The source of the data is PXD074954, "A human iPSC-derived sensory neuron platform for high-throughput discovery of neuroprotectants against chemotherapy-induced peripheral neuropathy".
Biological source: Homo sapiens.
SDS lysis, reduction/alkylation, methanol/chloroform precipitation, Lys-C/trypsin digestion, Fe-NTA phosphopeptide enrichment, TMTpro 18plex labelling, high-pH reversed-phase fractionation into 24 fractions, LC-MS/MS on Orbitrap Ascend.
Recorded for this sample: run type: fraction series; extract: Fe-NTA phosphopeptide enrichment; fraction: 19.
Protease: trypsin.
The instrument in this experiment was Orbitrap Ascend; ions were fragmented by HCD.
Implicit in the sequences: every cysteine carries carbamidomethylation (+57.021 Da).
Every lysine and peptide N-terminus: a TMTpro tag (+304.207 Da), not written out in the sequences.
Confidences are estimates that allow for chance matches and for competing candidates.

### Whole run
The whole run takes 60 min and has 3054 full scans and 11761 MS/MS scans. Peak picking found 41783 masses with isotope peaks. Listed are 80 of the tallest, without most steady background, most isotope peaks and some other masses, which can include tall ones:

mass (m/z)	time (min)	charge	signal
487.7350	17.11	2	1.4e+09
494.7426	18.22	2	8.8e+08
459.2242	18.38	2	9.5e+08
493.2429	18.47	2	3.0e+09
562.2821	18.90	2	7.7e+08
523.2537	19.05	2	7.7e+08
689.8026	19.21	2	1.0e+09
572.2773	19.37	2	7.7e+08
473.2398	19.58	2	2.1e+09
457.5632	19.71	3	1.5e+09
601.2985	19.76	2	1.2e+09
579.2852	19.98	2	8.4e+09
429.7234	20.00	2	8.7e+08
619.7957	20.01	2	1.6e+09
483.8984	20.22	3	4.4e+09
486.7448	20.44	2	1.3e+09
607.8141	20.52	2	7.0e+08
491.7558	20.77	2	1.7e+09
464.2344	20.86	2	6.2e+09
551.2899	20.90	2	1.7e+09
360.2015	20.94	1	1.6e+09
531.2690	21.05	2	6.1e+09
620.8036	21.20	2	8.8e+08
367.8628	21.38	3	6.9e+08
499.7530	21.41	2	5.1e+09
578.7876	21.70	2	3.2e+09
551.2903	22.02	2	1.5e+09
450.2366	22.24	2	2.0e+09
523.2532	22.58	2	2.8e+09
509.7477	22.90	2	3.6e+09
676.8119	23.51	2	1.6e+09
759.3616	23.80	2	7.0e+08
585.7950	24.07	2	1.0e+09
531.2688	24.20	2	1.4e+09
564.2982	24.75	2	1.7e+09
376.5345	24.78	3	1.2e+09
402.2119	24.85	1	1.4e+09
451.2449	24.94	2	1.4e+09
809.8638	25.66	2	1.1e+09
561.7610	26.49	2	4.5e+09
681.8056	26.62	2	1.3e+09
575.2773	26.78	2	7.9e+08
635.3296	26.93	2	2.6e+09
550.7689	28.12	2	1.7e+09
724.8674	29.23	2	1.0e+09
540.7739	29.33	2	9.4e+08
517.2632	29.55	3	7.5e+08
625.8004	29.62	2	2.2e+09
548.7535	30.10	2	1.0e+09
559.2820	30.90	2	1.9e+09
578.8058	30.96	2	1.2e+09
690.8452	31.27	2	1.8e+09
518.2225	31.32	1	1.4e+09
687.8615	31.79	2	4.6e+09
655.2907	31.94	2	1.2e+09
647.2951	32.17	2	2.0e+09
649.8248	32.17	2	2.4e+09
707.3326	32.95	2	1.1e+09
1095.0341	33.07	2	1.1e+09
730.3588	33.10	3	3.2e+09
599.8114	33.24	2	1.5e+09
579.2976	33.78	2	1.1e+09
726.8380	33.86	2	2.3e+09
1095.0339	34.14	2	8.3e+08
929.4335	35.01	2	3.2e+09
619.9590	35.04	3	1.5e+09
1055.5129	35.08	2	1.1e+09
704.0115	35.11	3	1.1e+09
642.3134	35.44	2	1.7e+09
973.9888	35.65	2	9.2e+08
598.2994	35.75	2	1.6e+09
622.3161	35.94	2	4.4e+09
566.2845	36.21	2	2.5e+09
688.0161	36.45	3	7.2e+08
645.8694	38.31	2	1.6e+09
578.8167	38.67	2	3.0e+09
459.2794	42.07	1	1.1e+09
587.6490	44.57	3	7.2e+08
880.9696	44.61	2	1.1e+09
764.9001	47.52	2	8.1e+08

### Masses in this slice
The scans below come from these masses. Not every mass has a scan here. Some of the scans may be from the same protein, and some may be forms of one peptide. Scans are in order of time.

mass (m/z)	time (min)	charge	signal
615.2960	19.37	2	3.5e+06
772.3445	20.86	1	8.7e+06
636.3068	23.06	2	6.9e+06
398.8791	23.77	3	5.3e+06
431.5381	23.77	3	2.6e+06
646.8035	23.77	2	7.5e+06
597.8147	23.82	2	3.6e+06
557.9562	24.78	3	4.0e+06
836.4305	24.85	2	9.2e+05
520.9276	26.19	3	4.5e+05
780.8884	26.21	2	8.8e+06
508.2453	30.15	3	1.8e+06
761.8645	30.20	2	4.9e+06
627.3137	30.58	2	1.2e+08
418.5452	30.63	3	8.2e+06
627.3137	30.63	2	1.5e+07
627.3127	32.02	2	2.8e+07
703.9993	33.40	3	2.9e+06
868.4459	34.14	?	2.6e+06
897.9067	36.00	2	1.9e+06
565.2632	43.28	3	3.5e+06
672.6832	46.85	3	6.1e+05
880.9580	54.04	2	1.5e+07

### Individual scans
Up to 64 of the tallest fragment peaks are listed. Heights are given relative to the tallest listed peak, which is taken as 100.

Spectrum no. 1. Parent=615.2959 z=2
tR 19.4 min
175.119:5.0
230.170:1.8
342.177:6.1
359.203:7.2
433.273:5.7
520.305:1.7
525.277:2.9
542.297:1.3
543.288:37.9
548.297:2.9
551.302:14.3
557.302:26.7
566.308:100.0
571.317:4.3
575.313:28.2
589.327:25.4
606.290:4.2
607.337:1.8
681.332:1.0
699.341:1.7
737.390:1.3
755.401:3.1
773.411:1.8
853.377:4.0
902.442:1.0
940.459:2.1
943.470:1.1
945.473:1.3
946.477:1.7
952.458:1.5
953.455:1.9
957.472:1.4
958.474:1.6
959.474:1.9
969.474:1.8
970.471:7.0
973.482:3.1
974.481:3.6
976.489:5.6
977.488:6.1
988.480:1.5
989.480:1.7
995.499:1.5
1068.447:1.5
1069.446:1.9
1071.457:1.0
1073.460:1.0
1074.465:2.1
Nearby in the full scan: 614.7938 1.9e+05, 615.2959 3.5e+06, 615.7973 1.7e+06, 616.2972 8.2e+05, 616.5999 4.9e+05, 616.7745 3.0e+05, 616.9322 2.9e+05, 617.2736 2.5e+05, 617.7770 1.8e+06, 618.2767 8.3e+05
Ion assignments:
566.308  precursor-H3PO4++
543.288  y5
589.327  b3-H3PO4
359.203  y3
342.177  y3-NH3
433.273  b1
175.119  y1
606.290  precursor-H2O++
853.377  b5-H2O
525.277  y5-H2O
773.411  b5-H3PO4
520.305  b2
699.341  y7-H3PO4
Top hit: QSS[Phospho]PSPSR
Certainty: strong

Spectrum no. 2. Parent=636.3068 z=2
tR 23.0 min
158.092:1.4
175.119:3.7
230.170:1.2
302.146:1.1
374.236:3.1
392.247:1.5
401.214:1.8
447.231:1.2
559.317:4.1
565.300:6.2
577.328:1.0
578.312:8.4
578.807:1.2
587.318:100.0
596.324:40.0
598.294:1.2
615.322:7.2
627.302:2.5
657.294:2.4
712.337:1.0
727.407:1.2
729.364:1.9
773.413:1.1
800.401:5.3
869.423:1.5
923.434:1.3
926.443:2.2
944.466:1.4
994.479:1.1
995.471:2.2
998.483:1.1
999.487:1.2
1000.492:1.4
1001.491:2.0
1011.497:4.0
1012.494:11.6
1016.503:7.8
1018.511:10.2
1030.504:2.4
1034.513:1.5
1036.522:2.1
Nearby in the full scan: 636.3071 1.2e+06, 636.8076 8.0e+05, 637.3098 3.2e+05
Ion assignments:
587.318  precursor-H3PO4++
615.322  y7
800.401  y9
559.317  b3-H3PO4
175.119  y1
627.302  precursor-H2O++
657.294  b3
729.364  y8
158.092  y1-NH3
598.294  y7-NH3
447.231  y5
727.407  b5-H3PO4
302.146  y3-NH3
712.337  y8-NH3
Top hit: S[Phospho]ANPAGAGSR
Certainty: very strong

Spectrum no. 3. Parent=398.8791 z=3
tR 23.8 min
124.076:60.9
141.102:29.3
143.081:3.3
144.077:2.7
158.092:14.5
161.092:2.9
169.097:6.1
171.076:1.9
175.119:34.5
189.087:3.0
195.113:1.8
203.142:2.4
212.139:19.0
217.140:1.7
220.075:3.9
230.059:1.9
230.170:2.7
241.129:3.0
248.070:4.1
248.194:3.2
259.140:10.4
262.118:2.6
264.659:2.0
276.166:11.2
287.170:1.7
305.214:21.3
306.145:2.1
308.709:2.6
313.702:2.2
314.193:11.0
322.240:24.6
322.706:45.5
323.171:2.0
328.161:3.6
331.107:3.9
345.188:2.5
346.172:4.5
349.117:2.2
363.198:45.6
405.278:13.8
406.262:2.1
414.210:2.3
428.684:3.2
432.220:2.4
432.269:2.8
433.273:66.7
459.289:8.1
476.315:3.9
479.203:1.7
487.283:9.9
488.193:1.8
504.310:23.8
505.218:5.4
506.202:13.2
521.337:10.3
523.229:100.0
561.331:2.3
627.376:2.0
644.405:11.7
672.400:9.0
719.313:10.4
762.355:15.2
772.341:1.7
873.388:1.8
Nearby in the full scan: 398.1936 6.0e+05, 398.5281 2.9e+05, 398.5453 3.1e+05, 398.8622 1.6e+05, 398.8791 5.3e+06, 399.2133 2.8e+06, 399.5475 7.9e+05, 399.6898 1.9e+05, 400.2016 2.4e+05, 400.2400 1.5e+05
Ion assignments:
523.229  y4
433.273  b1
363.198  y3
175.119  y1
141.102  int S[Dehydrated]V-CO
504.310  b2
305.214  cleaved tag
762.355  y7
158.092  y1-NH3
405.278  a1
506.202  y4-NH3
644.405  a4
276.166  y2
259.140  y2-NH3
487.283  b2-NH3
672.400  b4
169.097  int S[Dehydrated]V
505.218  y4-H2O
346.172  y3-NH3
248.070  int CS
331.107  int CST-H2O
476.315  a2
220.075  int CS-CO
189.087  int ST
161.092  int ST-CO
262.118  y4++
345.188  y3-H2O
349.117  int CST
171.076  int ST-H2O
230.059  int CS-H2O
Top hit: QAS[Dehydrated]VCSTR
Certainty: strong

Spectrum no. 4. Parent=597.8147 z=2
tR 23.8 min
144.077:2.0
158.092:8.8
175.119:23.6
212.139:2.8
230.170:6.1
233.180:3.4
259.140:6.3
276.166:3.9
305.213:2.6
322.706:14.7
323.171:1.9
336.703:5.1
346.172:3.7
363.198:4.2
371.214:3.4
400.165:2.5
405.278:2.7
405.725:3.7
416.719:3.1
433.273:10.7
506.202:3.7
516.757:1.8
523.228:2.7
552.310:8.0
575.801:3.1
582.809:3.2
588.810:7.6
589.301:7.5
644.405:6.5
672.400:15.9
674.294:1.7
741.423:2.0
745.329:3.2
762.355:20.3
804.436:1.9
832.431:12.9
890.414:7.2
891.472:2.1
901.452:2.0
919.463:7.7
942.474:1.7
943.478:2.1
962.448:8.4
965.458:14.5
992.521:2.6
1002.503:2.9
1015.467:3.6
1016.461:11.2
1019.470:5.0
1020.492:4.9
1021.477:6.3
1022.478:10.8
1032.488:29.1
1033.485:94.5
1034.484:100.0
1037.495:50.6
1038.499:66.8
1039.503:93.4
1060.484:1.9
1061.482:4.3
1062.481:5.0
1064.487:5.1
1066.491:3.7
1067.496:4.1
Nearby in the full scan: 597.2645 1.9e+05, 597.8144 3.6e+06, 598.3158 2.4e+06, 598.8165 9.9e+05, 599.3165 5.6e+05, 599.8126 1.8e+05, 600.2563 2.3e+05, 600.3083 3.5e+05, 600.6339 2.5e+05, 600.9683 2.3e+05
The same neutral mass as scan 3, in a different charge state and at about the same time. Shared peaks include that scan's b1, b4, y1, y2, y3, y4 and y7.
Ion assignments:
175.119  y1
762.355  y7
672.400  b4
832.431  b5
433.273  b1
158.092  y1-NH3
919.463  b6
588.810  precursor-H2O++
589.301  precursor-NH3++
644.405  a4
259.140  y2-NH3
363.198  y3
276.166  y2
346.172  y3-NH3
506.202  y4-NH3
745.329  y7-NH3
1002.503  b7-H2O
523.228  y4
405.278  a1
305.213  cleaved tag
400.165  int AS[Dehydrated]VC
891.472  a6
901.452  b6-H2O
804.436  a5
674.294  y6-NH3
Top hit: QAS[Dehydrated]VCSTR
Certainty: strong

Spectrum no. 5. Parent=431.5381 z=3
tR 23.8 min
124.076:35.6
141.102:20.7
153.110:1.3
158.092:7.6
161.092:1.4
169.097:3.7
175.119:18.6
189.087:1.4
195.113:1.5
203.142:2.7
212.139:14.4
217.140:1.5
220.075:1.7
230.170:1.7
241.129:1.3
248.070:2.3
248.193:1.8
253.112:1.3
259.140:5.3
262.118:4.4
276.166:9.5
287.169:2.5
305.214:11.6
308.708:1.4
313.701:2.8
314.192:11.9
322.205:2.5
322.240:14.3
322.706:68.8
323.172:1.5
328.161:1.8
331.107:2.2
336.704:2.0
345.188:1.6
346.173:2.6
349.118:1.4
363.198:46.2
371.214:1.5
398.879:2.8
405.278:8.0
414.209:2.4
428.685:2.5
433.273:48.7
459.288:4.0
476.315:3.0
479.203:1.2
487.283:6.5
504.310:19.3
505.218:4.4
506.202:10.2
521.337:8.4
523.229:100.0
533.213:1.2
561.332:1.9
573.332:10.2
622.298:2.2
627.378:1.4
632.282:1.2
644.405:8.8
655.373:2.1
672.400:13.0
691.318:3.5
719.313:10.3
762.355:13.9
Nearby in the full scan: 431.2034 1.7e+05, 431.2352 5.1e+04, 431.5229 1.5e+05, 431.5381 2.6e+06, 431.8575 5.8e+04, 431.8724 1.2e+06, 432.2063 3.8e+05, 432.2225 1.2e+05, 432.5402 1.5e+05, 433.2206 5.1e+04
Against scan 3, the neutral mass is about 97.98 Da heavier. The peaks in common include scan 3's b1, b2, y1, y2, y3, y4 and y4++.
Ion assignments:
523.229  y4
433.273  b1
363.198  y3
504.310  b2
175.119  y1
762.355  y7-H3PO4
672.400  b4-H3PO4
305.214  cleaved tag
573.332  b3-H3PO4
506.202  y4-NH3
276.166  y2
405.278  a1
158.092  y1-NH3
487.283  b2-NH3
259.140  y2-NH3
262.118  y4++
505.218  y4-H2O
691.318  y6-H3PO4
476.315  a2
398.879  precursor-H3PO4+++
346.173  y3-NH3
248.070  int CS
622.298  y5
331.107  int CST-H2O
220.075  int CS-CO
345.188  y3-H2O
189.087  int ST
161.092  int ST-CO
349.118  int CST
253.112  y4-H2O++
Top hit: QAS[Phospho]VCSTR
Certainty: very strong

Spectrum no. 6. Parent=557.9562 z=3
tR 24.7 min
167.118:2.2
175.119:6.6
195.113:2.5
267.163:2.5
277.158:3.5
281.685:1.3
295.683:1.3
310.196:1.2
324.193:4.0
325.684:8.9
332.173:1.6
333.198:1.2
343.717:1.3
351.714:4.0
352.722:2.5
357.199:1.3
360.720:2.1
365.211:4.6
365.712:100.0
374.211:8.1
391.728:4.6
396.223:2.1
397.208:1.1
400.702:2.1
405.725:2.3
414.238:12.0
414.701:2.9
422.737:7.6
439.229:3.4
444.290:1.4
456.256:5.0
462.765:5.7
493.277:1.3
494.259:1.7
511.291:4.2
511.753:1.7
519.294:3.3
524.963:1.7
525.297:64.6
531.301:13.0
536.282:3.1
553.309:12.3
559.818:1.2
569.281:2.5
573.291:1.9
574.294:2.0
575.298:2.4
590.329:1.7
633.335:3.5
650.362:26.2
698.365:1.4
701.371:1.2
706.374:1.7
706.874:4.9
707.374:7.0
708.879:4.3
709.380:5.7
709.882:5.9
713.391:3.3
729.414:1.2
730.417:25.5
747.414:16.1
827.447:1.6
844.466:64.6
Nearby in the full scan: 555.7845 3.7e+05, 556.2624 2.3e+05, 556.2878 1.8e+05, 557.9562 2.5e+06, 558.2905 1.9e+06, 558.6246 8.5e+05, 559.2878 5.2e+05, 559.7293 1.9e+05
Ion assignments:
365.712  b4-H3PO4++
525.297  precursor-H3PO4+++
844.466  y8
650.362  y6
730.417  b4-H3PO4
747.414  y7
553.309  y5
414.238  b5-H3PO4++
325.684  y6++
374.211  y7++
422.737  y8++
175.119  y1
462.765  b6-H3PO4++
456.256  y4
511.291  b7-H3PO4++
324.193  b3++
633.335  y6-NH3
277.158  y5++
439.229  y4-NH3
536.282  y5-NH3
414.701  b4++
195.113  int PP
167.118  int PP-CO
511.753  b6++
827.447  y8-NH3
295.683  b2++
559.818  b8-H3PO4++
Top hit: REGT[Phospho]PPPPPPSR
Certainty: very strong

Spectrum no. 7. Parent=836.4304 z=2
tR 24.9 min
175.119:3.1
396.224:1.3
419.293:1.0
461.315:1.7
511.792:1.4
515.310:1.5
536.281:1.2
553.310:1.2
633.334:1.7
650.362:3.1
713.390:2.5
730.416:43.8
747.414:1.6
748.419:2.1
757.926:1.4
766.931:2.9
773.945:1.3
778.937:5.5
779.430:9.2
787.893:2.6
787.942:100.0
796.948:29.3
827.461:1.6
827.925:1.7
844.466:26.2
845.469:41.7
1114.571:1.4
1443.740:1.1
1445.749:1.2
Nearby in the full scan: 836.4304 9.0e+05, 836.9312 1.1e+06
Same neutral mass as scan 6, in a different charge state and at about the same time. The peaks in common include that scan's y1, y5, y6, y7 and y8.
Ion assignments:
730.416  b4-H3PO4
844.466  y8
650.362  y6
175.119  y1
633.334  y6-NH3
461.315  b1
747.414  y7
827.461  b5-H3PO4
553.310  y5
536.281  y5-NH3
Top hit: REGT[Phospho]PPPPPPSR
Certainty: very strong

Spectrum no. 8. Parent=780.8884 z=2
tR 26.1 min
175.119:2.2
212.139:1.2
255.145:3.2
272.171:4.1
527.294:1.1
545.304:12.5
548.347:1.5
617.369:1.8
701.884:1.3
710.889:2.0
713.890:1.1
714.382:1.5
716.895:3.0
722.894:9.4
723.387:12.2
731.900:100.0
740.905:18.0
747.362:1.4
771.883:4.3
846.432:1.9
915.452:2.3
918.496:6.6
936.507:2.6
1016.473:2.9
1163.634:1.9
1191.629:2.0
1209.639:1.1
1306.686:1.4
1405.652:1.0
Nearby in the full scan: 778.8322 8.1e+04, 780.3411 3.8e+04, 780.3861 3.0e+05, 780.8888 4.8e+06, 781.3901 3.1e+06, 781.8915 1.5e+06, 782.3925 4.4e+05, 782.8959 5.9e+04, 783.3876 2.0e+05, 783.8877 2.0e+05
Ion assignments:
731.900  precursor-H3PO4++
545.304  y5
918.496  b6-H3PO4
771.883  precursor-H2O++
272.171  y2
255.145  y2-NH3
1016.473  b6
915.452  y9-H3PO4
175.119  y1
1191.629  b9-H3PO4
846.432  y8
617.369  b3-H3PO4
548.347  b2
747.362  y7
527.294  y5-H2O
Top hit: SRS[Phospho]VSDSSVPR
Certainty: very strong

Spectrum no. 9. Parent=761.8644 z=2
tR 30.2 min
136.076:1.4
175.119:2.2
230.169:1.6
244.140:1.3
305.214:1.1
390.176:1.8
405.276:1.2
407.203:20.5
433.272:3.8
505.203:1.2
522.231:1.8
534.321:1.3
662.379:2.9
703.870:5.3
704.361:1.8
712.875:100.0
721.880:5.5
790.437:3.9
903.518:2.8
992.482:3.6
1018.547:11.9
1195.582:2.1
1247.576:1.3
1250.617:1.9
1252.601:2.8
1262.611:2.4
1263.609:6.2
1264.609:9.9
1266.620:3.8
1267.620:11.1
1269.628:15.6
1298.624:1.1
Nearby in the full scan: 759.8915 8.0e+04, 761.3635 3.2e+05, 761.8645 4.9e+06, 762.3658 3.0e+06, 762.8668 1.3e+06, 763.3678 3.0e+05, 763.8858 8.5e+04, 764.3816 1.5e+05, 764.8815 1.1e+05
Ion assignments:
712.875  precursor-H3PO4++
407.203  y3-H3PO4
1018.547  b6
790.437  b4
433.272  b1
992.482  y8-H3PO4
662.379  b3
903.518  b5
175.119  y1
522.231  y4-H3PO4
136.076  Imm-Y
244.140  y2-H3PO4
534.321  b2
405.276  a1
305.214  cleaved tag
Top hit: QTQQIDYS[Phospho]R
Certainty: very strong

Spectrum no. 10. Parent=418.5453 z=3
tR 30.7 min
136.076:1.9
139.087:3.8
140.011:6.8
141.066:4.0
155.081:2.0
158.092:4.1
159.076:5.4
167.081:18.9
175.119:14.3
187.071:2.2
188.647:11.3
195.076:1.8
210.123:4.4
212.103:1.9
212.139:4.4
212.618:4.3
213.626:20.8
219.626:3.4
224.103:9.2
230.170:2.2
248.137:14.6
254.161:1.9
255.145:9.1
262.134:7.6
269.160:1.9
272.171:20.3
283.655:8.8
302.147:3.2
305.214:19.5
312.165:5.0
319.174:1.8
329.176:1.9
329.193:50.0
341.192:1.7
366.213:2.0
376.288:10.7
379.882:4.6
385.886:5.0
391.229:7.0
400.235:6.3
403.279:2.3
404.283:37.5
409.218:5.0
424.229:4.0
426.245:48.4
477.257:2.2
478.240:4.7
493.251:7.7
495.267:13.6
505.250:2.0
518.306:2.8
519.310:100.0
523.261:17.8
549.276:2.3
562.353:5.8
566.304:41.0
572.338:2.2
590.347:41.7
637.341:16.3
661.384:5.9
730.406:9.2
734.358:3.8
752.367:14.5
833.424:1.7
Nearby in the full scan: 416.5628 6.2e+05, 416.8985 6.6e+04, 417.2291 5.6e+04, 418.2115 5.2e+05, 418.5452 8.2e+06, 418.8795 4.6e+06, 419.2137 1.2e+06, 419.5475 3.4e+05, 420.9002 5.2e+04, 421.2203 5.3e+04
Ion assignments:
519.310  b2
329.193  y3
426.245  y4
590.347  b3
566.304  y6-H3PO4
404.283  b1
213.626  y4++
272.171  y2
305.214  cleaved tag
637.341  y7-H3PO4
248.137  y5-H3PO4++
752.367  y8-H3PO4
175.119  y1
495.267  y5-H3PO4
376.288  a1
730.406  b5-H3PO4
255.145  y2-NH3
283.655  y6-H3PO4++
661.384  b4
562.353  a3
159.076  int DA-CO
312.165  y3-NH3
409.218  y4-NH3
385.886  precursor-H3PO4+++
158.092  y1-NH3
572.338  b3-H2O
187.071  int DA
155.081  int PG
254.161  y2-H2O
319.174  y7-H3PO4++
Top hit: VDAAS[Phospho]PGPR
Certainty: very strong

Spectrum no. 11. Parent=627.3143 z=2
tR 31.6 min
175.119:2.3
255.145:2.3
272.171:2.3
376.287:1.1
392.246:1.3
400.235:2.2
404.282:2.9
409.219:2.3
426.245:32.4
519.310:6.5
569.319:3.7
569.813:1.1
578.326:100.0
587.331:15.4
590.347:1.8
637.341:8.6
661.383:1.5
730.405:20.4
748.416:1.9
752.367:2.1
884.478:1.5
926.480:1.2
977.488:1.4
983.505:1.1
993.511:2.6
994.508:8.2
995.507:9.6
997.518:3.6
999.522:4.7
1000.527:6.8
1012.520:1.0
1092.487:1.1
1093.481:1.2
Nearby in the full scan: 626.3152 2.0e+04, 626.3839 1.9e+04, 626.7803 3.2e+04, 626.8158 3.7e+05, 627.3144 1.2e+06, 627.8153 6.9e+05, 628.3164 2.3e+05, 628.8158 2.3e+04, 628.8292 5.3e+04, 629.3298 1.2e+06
The same neutral mass as scan 10, in a different charge state. Shared peaks include that scan's b1, b2, b3, b4, y1, y2 and y4.
Ion assignments:
578.326  precursor-H3PO4++
426.245  y4
730.405  b5-H3PO4
637.341  y7-H3PO4
519.310  b2
404.282  b1
272.171  y2
255.145  y2-NH3
409.219  y4-NH3
175.119  y1
752.367  y8-H3PO4
590.347  b3
884.478  b7-H3PO4
661.383  b4
376.287  a1
Top hit: VDAAS[Phospho]PGPR
Certainty: very strong

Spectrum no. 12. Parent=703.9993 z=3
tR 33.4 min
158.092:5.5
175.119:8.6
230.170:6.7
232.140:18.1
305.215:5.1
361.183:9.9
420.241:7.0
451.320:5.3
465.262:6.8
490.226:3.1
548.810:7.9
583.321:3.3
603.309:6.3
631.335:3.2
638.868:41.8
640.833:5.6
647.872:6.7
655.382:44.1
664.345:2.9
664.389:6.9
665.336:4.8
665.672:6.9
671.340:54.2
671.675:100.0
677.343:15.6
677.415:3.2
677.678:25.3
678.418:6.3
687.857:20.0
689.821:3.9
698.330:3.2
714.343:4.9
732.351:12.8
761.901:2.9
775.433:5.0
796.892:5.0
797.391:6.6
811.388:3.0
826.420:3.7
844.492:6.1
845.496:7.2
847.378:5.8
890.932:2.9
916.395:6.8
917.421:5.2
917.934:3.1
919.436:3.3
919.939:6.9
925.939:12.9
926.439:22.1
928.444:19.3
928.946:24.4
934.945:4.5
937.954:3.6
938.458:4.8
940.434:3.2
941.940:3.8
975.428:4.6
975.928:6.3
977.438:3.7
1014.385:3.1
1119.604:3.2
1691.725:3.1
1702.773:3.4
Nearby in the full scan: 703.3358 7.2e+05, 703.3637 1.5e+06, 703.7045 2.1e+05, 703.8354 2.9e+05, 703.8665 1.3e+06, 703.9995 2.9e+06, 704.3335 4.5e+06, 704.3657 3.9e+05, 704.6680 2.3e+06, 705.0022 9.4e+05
Ion assignments:
671.675  precursor-H3PO4+++ 13C
671.340  precursor-H3PO4+++
232.140  y2
732.351  y6
361.183  y3
175.119  y1
548.810  b4++
420.241  b1
916.395  y8-H3PO4
797.391  y11-H3PO4++ 13C
603.309  y5
847.378  y7
640.833  b6-H3PO4++
158.092  y1-NH3
305.215  cleaved tag
796.892  y11-H3PO4++
714.343  y6-H2O
689.821  b6++
826.420  b9-H3PO4++
583.321  b5-H3PO4++
1014.385  y8
490.226  y4
890.932  b10-H3PO4++
761.901  b8-H3PO4++
Top hit: DKEDS[Phospho]DELEEGR
Certainty: very strong

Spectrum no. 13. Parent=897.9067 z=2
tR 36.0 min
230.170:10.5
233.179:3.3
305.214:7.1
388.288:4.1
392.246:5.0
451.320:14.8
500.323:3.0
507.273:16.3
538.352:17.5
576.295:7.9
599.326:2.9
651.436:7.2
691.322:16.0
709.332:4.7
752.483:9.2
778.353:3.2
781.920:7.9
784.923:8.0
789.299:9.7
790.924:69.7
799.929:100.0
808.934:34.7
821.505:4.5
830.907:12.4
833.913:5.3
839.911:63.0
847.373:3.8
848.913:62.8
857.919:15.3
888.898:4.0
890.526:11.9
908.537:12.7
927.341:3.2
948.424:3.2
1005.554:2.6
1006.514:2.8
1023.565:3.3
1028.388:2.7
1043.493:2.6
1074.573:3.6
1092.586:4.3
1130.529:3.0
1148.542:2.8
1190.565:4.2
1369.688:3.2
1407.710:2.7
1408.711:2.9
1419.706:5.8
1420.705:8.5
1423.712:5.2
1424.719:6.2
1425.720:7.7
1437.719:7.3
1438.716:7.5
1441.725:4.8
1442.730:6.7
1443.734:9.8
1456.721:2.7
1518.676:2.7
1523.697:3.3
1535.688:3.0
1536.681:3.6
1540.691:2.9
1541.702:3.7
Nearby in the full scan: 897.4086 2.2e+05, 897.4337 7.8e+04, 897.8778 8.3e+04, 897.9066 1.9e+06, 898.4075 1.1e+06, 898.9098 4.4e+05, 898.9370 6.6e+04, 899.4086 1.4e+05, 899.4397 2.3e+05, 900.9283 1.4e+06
Ion assignments:
848.913  precursor-H3PO4++
538.352  y2
507.273  b2
691.322  b4-H3PO4
451.320  y1
908.537  y6-H3PO4
789.299  b4
752.483  y4
576.295  b3-H3PO4
651.436  y3
305.214  cleaved tag
392.246  b1
821.505  y5-H3PO4
1190.565  y8-H3PO4
888.898  precursor-H2O++
1023.565  y7-H3PO4
778.353  b5-H3PO4
1006.514  y6
Top hit: SDS[Phospho]DSS[Phospho]TLSK
Certainty: strong

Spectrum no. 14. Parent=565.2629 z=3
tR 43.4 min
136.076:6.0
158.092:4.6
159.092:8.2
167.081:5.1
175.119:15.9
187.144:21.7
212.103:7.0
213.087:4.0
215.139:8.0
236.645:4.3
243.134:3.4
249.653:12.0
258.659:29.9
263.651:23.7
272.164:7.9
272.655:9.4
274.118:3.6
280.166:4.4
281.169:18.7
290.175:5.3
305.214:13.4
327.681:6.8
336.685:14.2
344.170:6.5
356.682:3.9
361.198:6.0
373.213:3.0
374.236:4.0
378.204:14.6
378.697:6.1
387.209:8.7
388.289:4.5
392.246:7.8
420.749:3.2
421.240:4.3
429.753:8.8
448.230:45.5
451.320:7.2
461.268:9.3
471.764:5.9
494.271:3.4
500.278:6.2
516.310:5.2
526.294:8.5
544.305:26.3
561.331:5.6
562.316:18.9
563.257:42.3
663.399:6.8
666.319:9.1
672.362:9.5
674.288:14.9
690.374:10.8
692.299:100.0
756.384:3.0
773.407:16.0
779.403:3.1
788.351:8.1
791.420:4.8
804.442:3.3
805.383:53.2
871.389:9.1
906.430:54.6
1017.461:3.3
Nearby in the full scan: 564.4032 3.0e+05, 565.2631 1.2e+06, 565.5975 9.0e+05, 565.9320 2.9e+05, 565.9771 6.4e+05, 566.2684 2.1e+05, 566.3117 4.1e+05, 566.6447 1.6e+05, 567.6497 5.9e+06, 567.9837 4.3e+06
Ion assignments:
692.299  y5
906.430  y7
805.383  y6
448.230  y3
563.257  y4
187.144  int TL-CO
562.316  b3-H3PO4
175.119  y1
674.288  y5-H2O
305.214  cleaved tag
690.374  b4-H3PO4
461.268  b2-H3PO4
871.389  b5-H2O
159.092  Imm-W
788.351  b4
215.139  int TL
392.246  b1
344.170  y2-NH3
361.198  y2
791.420  b5-H3PO4
158.092  y1-NH3
274.118  int SW
243.134  int LE
1017.461  y8-NH3
Top hit: SS[Phospho]TQTLEDSWR
Certainty: moderate
Could also be: SST[Phospho]QTLEDSWR (very weak)

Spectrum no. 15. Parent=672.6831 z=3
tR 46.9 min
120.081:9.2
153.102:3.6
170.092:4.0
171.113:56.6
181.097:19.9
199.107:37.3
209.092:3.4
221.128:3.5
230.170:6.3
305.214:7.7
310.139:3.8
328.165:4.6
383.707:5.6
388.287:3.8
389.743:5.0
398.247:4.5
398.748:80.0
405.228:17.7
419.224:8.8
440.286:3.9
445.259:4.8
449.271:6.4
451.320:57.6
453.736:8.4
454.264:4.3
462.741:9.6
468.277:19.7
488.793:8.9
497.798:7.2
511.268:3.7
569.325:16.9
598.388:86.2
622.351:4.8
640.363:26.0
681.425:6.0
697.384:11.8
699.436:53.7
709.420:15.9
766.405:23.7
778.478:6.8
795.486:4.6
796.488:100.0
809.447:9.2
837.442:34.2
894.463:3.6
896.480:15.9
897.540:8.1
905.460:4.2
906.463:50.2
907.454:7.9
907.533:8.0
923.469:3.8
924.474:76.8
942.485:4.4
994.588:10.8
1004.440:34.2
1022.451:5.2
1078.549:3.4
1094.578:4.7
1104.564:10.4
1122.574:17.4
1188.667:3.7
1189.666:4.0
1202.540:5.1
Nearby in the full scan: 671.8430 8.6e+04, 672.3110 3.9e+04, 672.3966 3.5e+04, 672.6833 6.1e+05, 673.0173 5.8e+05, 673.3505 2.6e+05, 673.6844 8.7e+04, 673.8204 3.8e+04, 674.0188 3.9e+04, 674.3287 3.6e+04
Ion assignments:
796.488  y4
598.388  y2
398.748  y4++
924.474  b7-H3PO4
451.320  y1
171.113  int PT-CO
699.436  y3
199.107  int PT
837.442  b6-H3PO4
1004.440  b7-H2O
640.363  b3
766.405  b5-H3PO4
181.097  int PT-H2O
468.277  b1
1122.574  b9-H3PO4
569.325  b2
697.384  b4
994.588  y6
120.081  Imm-F
488.793  y6-H2O++
897.540  y5
305.214  cleaved tag
497.798  y6++
778.478  y4-H2O
449.271  y5++
681.425  y3-H2O
1022.451  b7
1202.540  b9-H2O
389.743  y4-H2O++
622.351  b3-H2O
440.286  a1
Top hit: YTAGS[Phospho]ASPTPTFK
Certainty: very strong

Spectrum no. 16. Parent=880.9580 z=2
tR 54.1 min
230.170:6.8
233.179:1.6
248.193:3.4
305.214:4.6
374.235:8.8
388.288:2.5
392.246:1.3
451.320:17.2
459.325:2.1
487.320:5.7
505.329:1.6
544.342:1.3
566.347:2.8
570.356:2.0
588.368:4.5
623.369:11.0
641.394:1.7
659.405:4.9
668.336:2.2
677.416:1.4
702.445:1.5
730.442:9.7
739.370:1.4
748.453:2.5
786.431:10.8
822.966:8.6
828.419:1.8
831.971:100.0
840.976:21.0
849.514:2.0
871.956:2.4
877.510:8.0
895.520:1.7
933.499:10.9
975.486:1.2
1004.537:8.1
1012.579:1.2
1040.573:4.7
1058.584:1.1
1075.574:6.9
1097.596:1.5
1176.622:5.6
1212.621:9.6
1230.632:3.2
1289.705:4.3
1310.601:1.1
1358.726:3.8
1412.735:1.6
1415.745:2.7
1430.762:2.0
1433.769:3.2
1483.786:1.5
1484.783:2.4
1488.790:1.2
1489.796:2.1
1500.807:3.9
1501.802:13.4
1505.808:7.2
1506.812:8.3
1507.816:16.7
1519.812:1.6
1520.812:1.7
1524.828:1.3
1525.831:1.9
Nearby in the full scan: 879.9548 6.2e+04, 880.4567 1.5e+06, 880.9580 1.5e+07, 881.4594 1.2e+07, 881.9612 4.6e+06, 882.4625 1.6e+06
Ion assignments:
831.971  precursor-H3PO4++
451.320  y1
623.369  y3
933.499  y5
786.431  y4
730.442  b5-H3PO4
1212.621  b9-H3PO4
1004.537  y6
877.510  b6-H3PO4
1075.574  y7
487.320  b2-H3PO4
1176.622  y8
659.405  b4-H3PO4
1040.573  b7-H3PO4
305.214  cleaved tag
588.368  b3-H3PO4
1289.705  y9
566.347  y2
871.956  precursor-H2O++
668.336  b3-H2O
828.419  b5
1097.596  b8-H3PO4
739.370  b4-H2O
975.486  b6
1310.601  b9
Top hit: S[Phospho]LTAAFYGDK
Certainty: very strong

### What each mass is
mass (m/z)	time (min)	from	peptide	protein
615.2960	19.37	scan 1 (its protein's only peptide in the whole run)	QSS[Phospho]PSPSR	SHB (rests on one peptide)
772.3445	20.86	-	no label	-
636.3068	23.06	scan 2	S[Phospho]ANPAGAGSR	CLASP1
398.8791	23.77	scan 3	QAS[Dehydrated]VCSTR	BLTP1
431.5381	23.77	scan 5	QAS[Phospho]VCSTR	BLTP1
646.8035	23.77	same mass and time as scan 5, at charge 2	QAS[Phospho]VCSTR	BLTP1
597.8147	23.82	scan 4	QAS[Dehydrated]VCSTR	BLTP1
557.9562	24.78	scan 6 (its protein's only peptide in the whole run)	REGT[Phospho]PPPPPPSR	NCOR2 (rests on one peptide)
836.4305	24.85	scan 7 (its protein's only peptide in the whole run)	REGT[Phospho]PPPPPPSR	NCOR2 (rests on one peptide)
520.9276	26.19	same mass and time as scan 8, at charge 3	SRS[Phospho]VSDSSVPR	BLTP1
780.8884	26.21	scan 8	SRS[Phospho]VSDSSVPR	BLTP1
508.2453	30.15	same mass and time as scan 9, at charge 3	QTQQIDYS[Phospho]R	BLTP1
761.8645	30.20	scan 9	QTQQIDYS[Phospho]R	BLTP1
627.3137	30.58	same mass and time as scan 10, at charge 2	VDAAS[Phospho]PGPR	BLTP1
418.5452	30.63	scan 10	VDAAS[Phospho]PGPR	BLTP1
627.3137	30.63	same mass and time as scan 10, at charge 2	VDAAS[Phospho]PGPR	BLTP1
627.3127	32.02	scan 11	VDAAS[Phospho]PGPR	BLTP1
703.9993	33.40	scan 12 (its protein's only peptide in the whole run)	DKEDS[Phospho]DELEEGR	RCOR2 (rests on one peptide)
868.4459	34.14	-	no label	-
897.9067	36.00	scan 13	SDS[Phospho]DSS[Phospho]TLSK	WWC1
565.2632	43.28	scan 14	SS[Phospho]TQTLEDSWR (site uncertain)	WWC1
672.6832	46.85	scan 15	YTAGS[Phospho]ASPTPTFK	BLTP1
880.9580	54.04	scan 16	S[Phospho]LTAAFYGDK	BLTP1

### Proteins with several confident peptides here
- Scans 3, 4, 5, 8, 9, 10, 11, 15 and 16: 6 peptides of Bridge-like lipid transfer protein family member 1 (BLTP1, Q2LD37). These scans cover residues 1310-1317, 1323-1332, 1422-1430, 2597-2609, 3649-3657 and 4365-4375 of its 5005 residues.
- Scans 13 and 14: 2 peptides of Protein KIBRA (WWC1, Q8IX03). These scans cover residues 833-843 and 945-954 of its 1113 residues.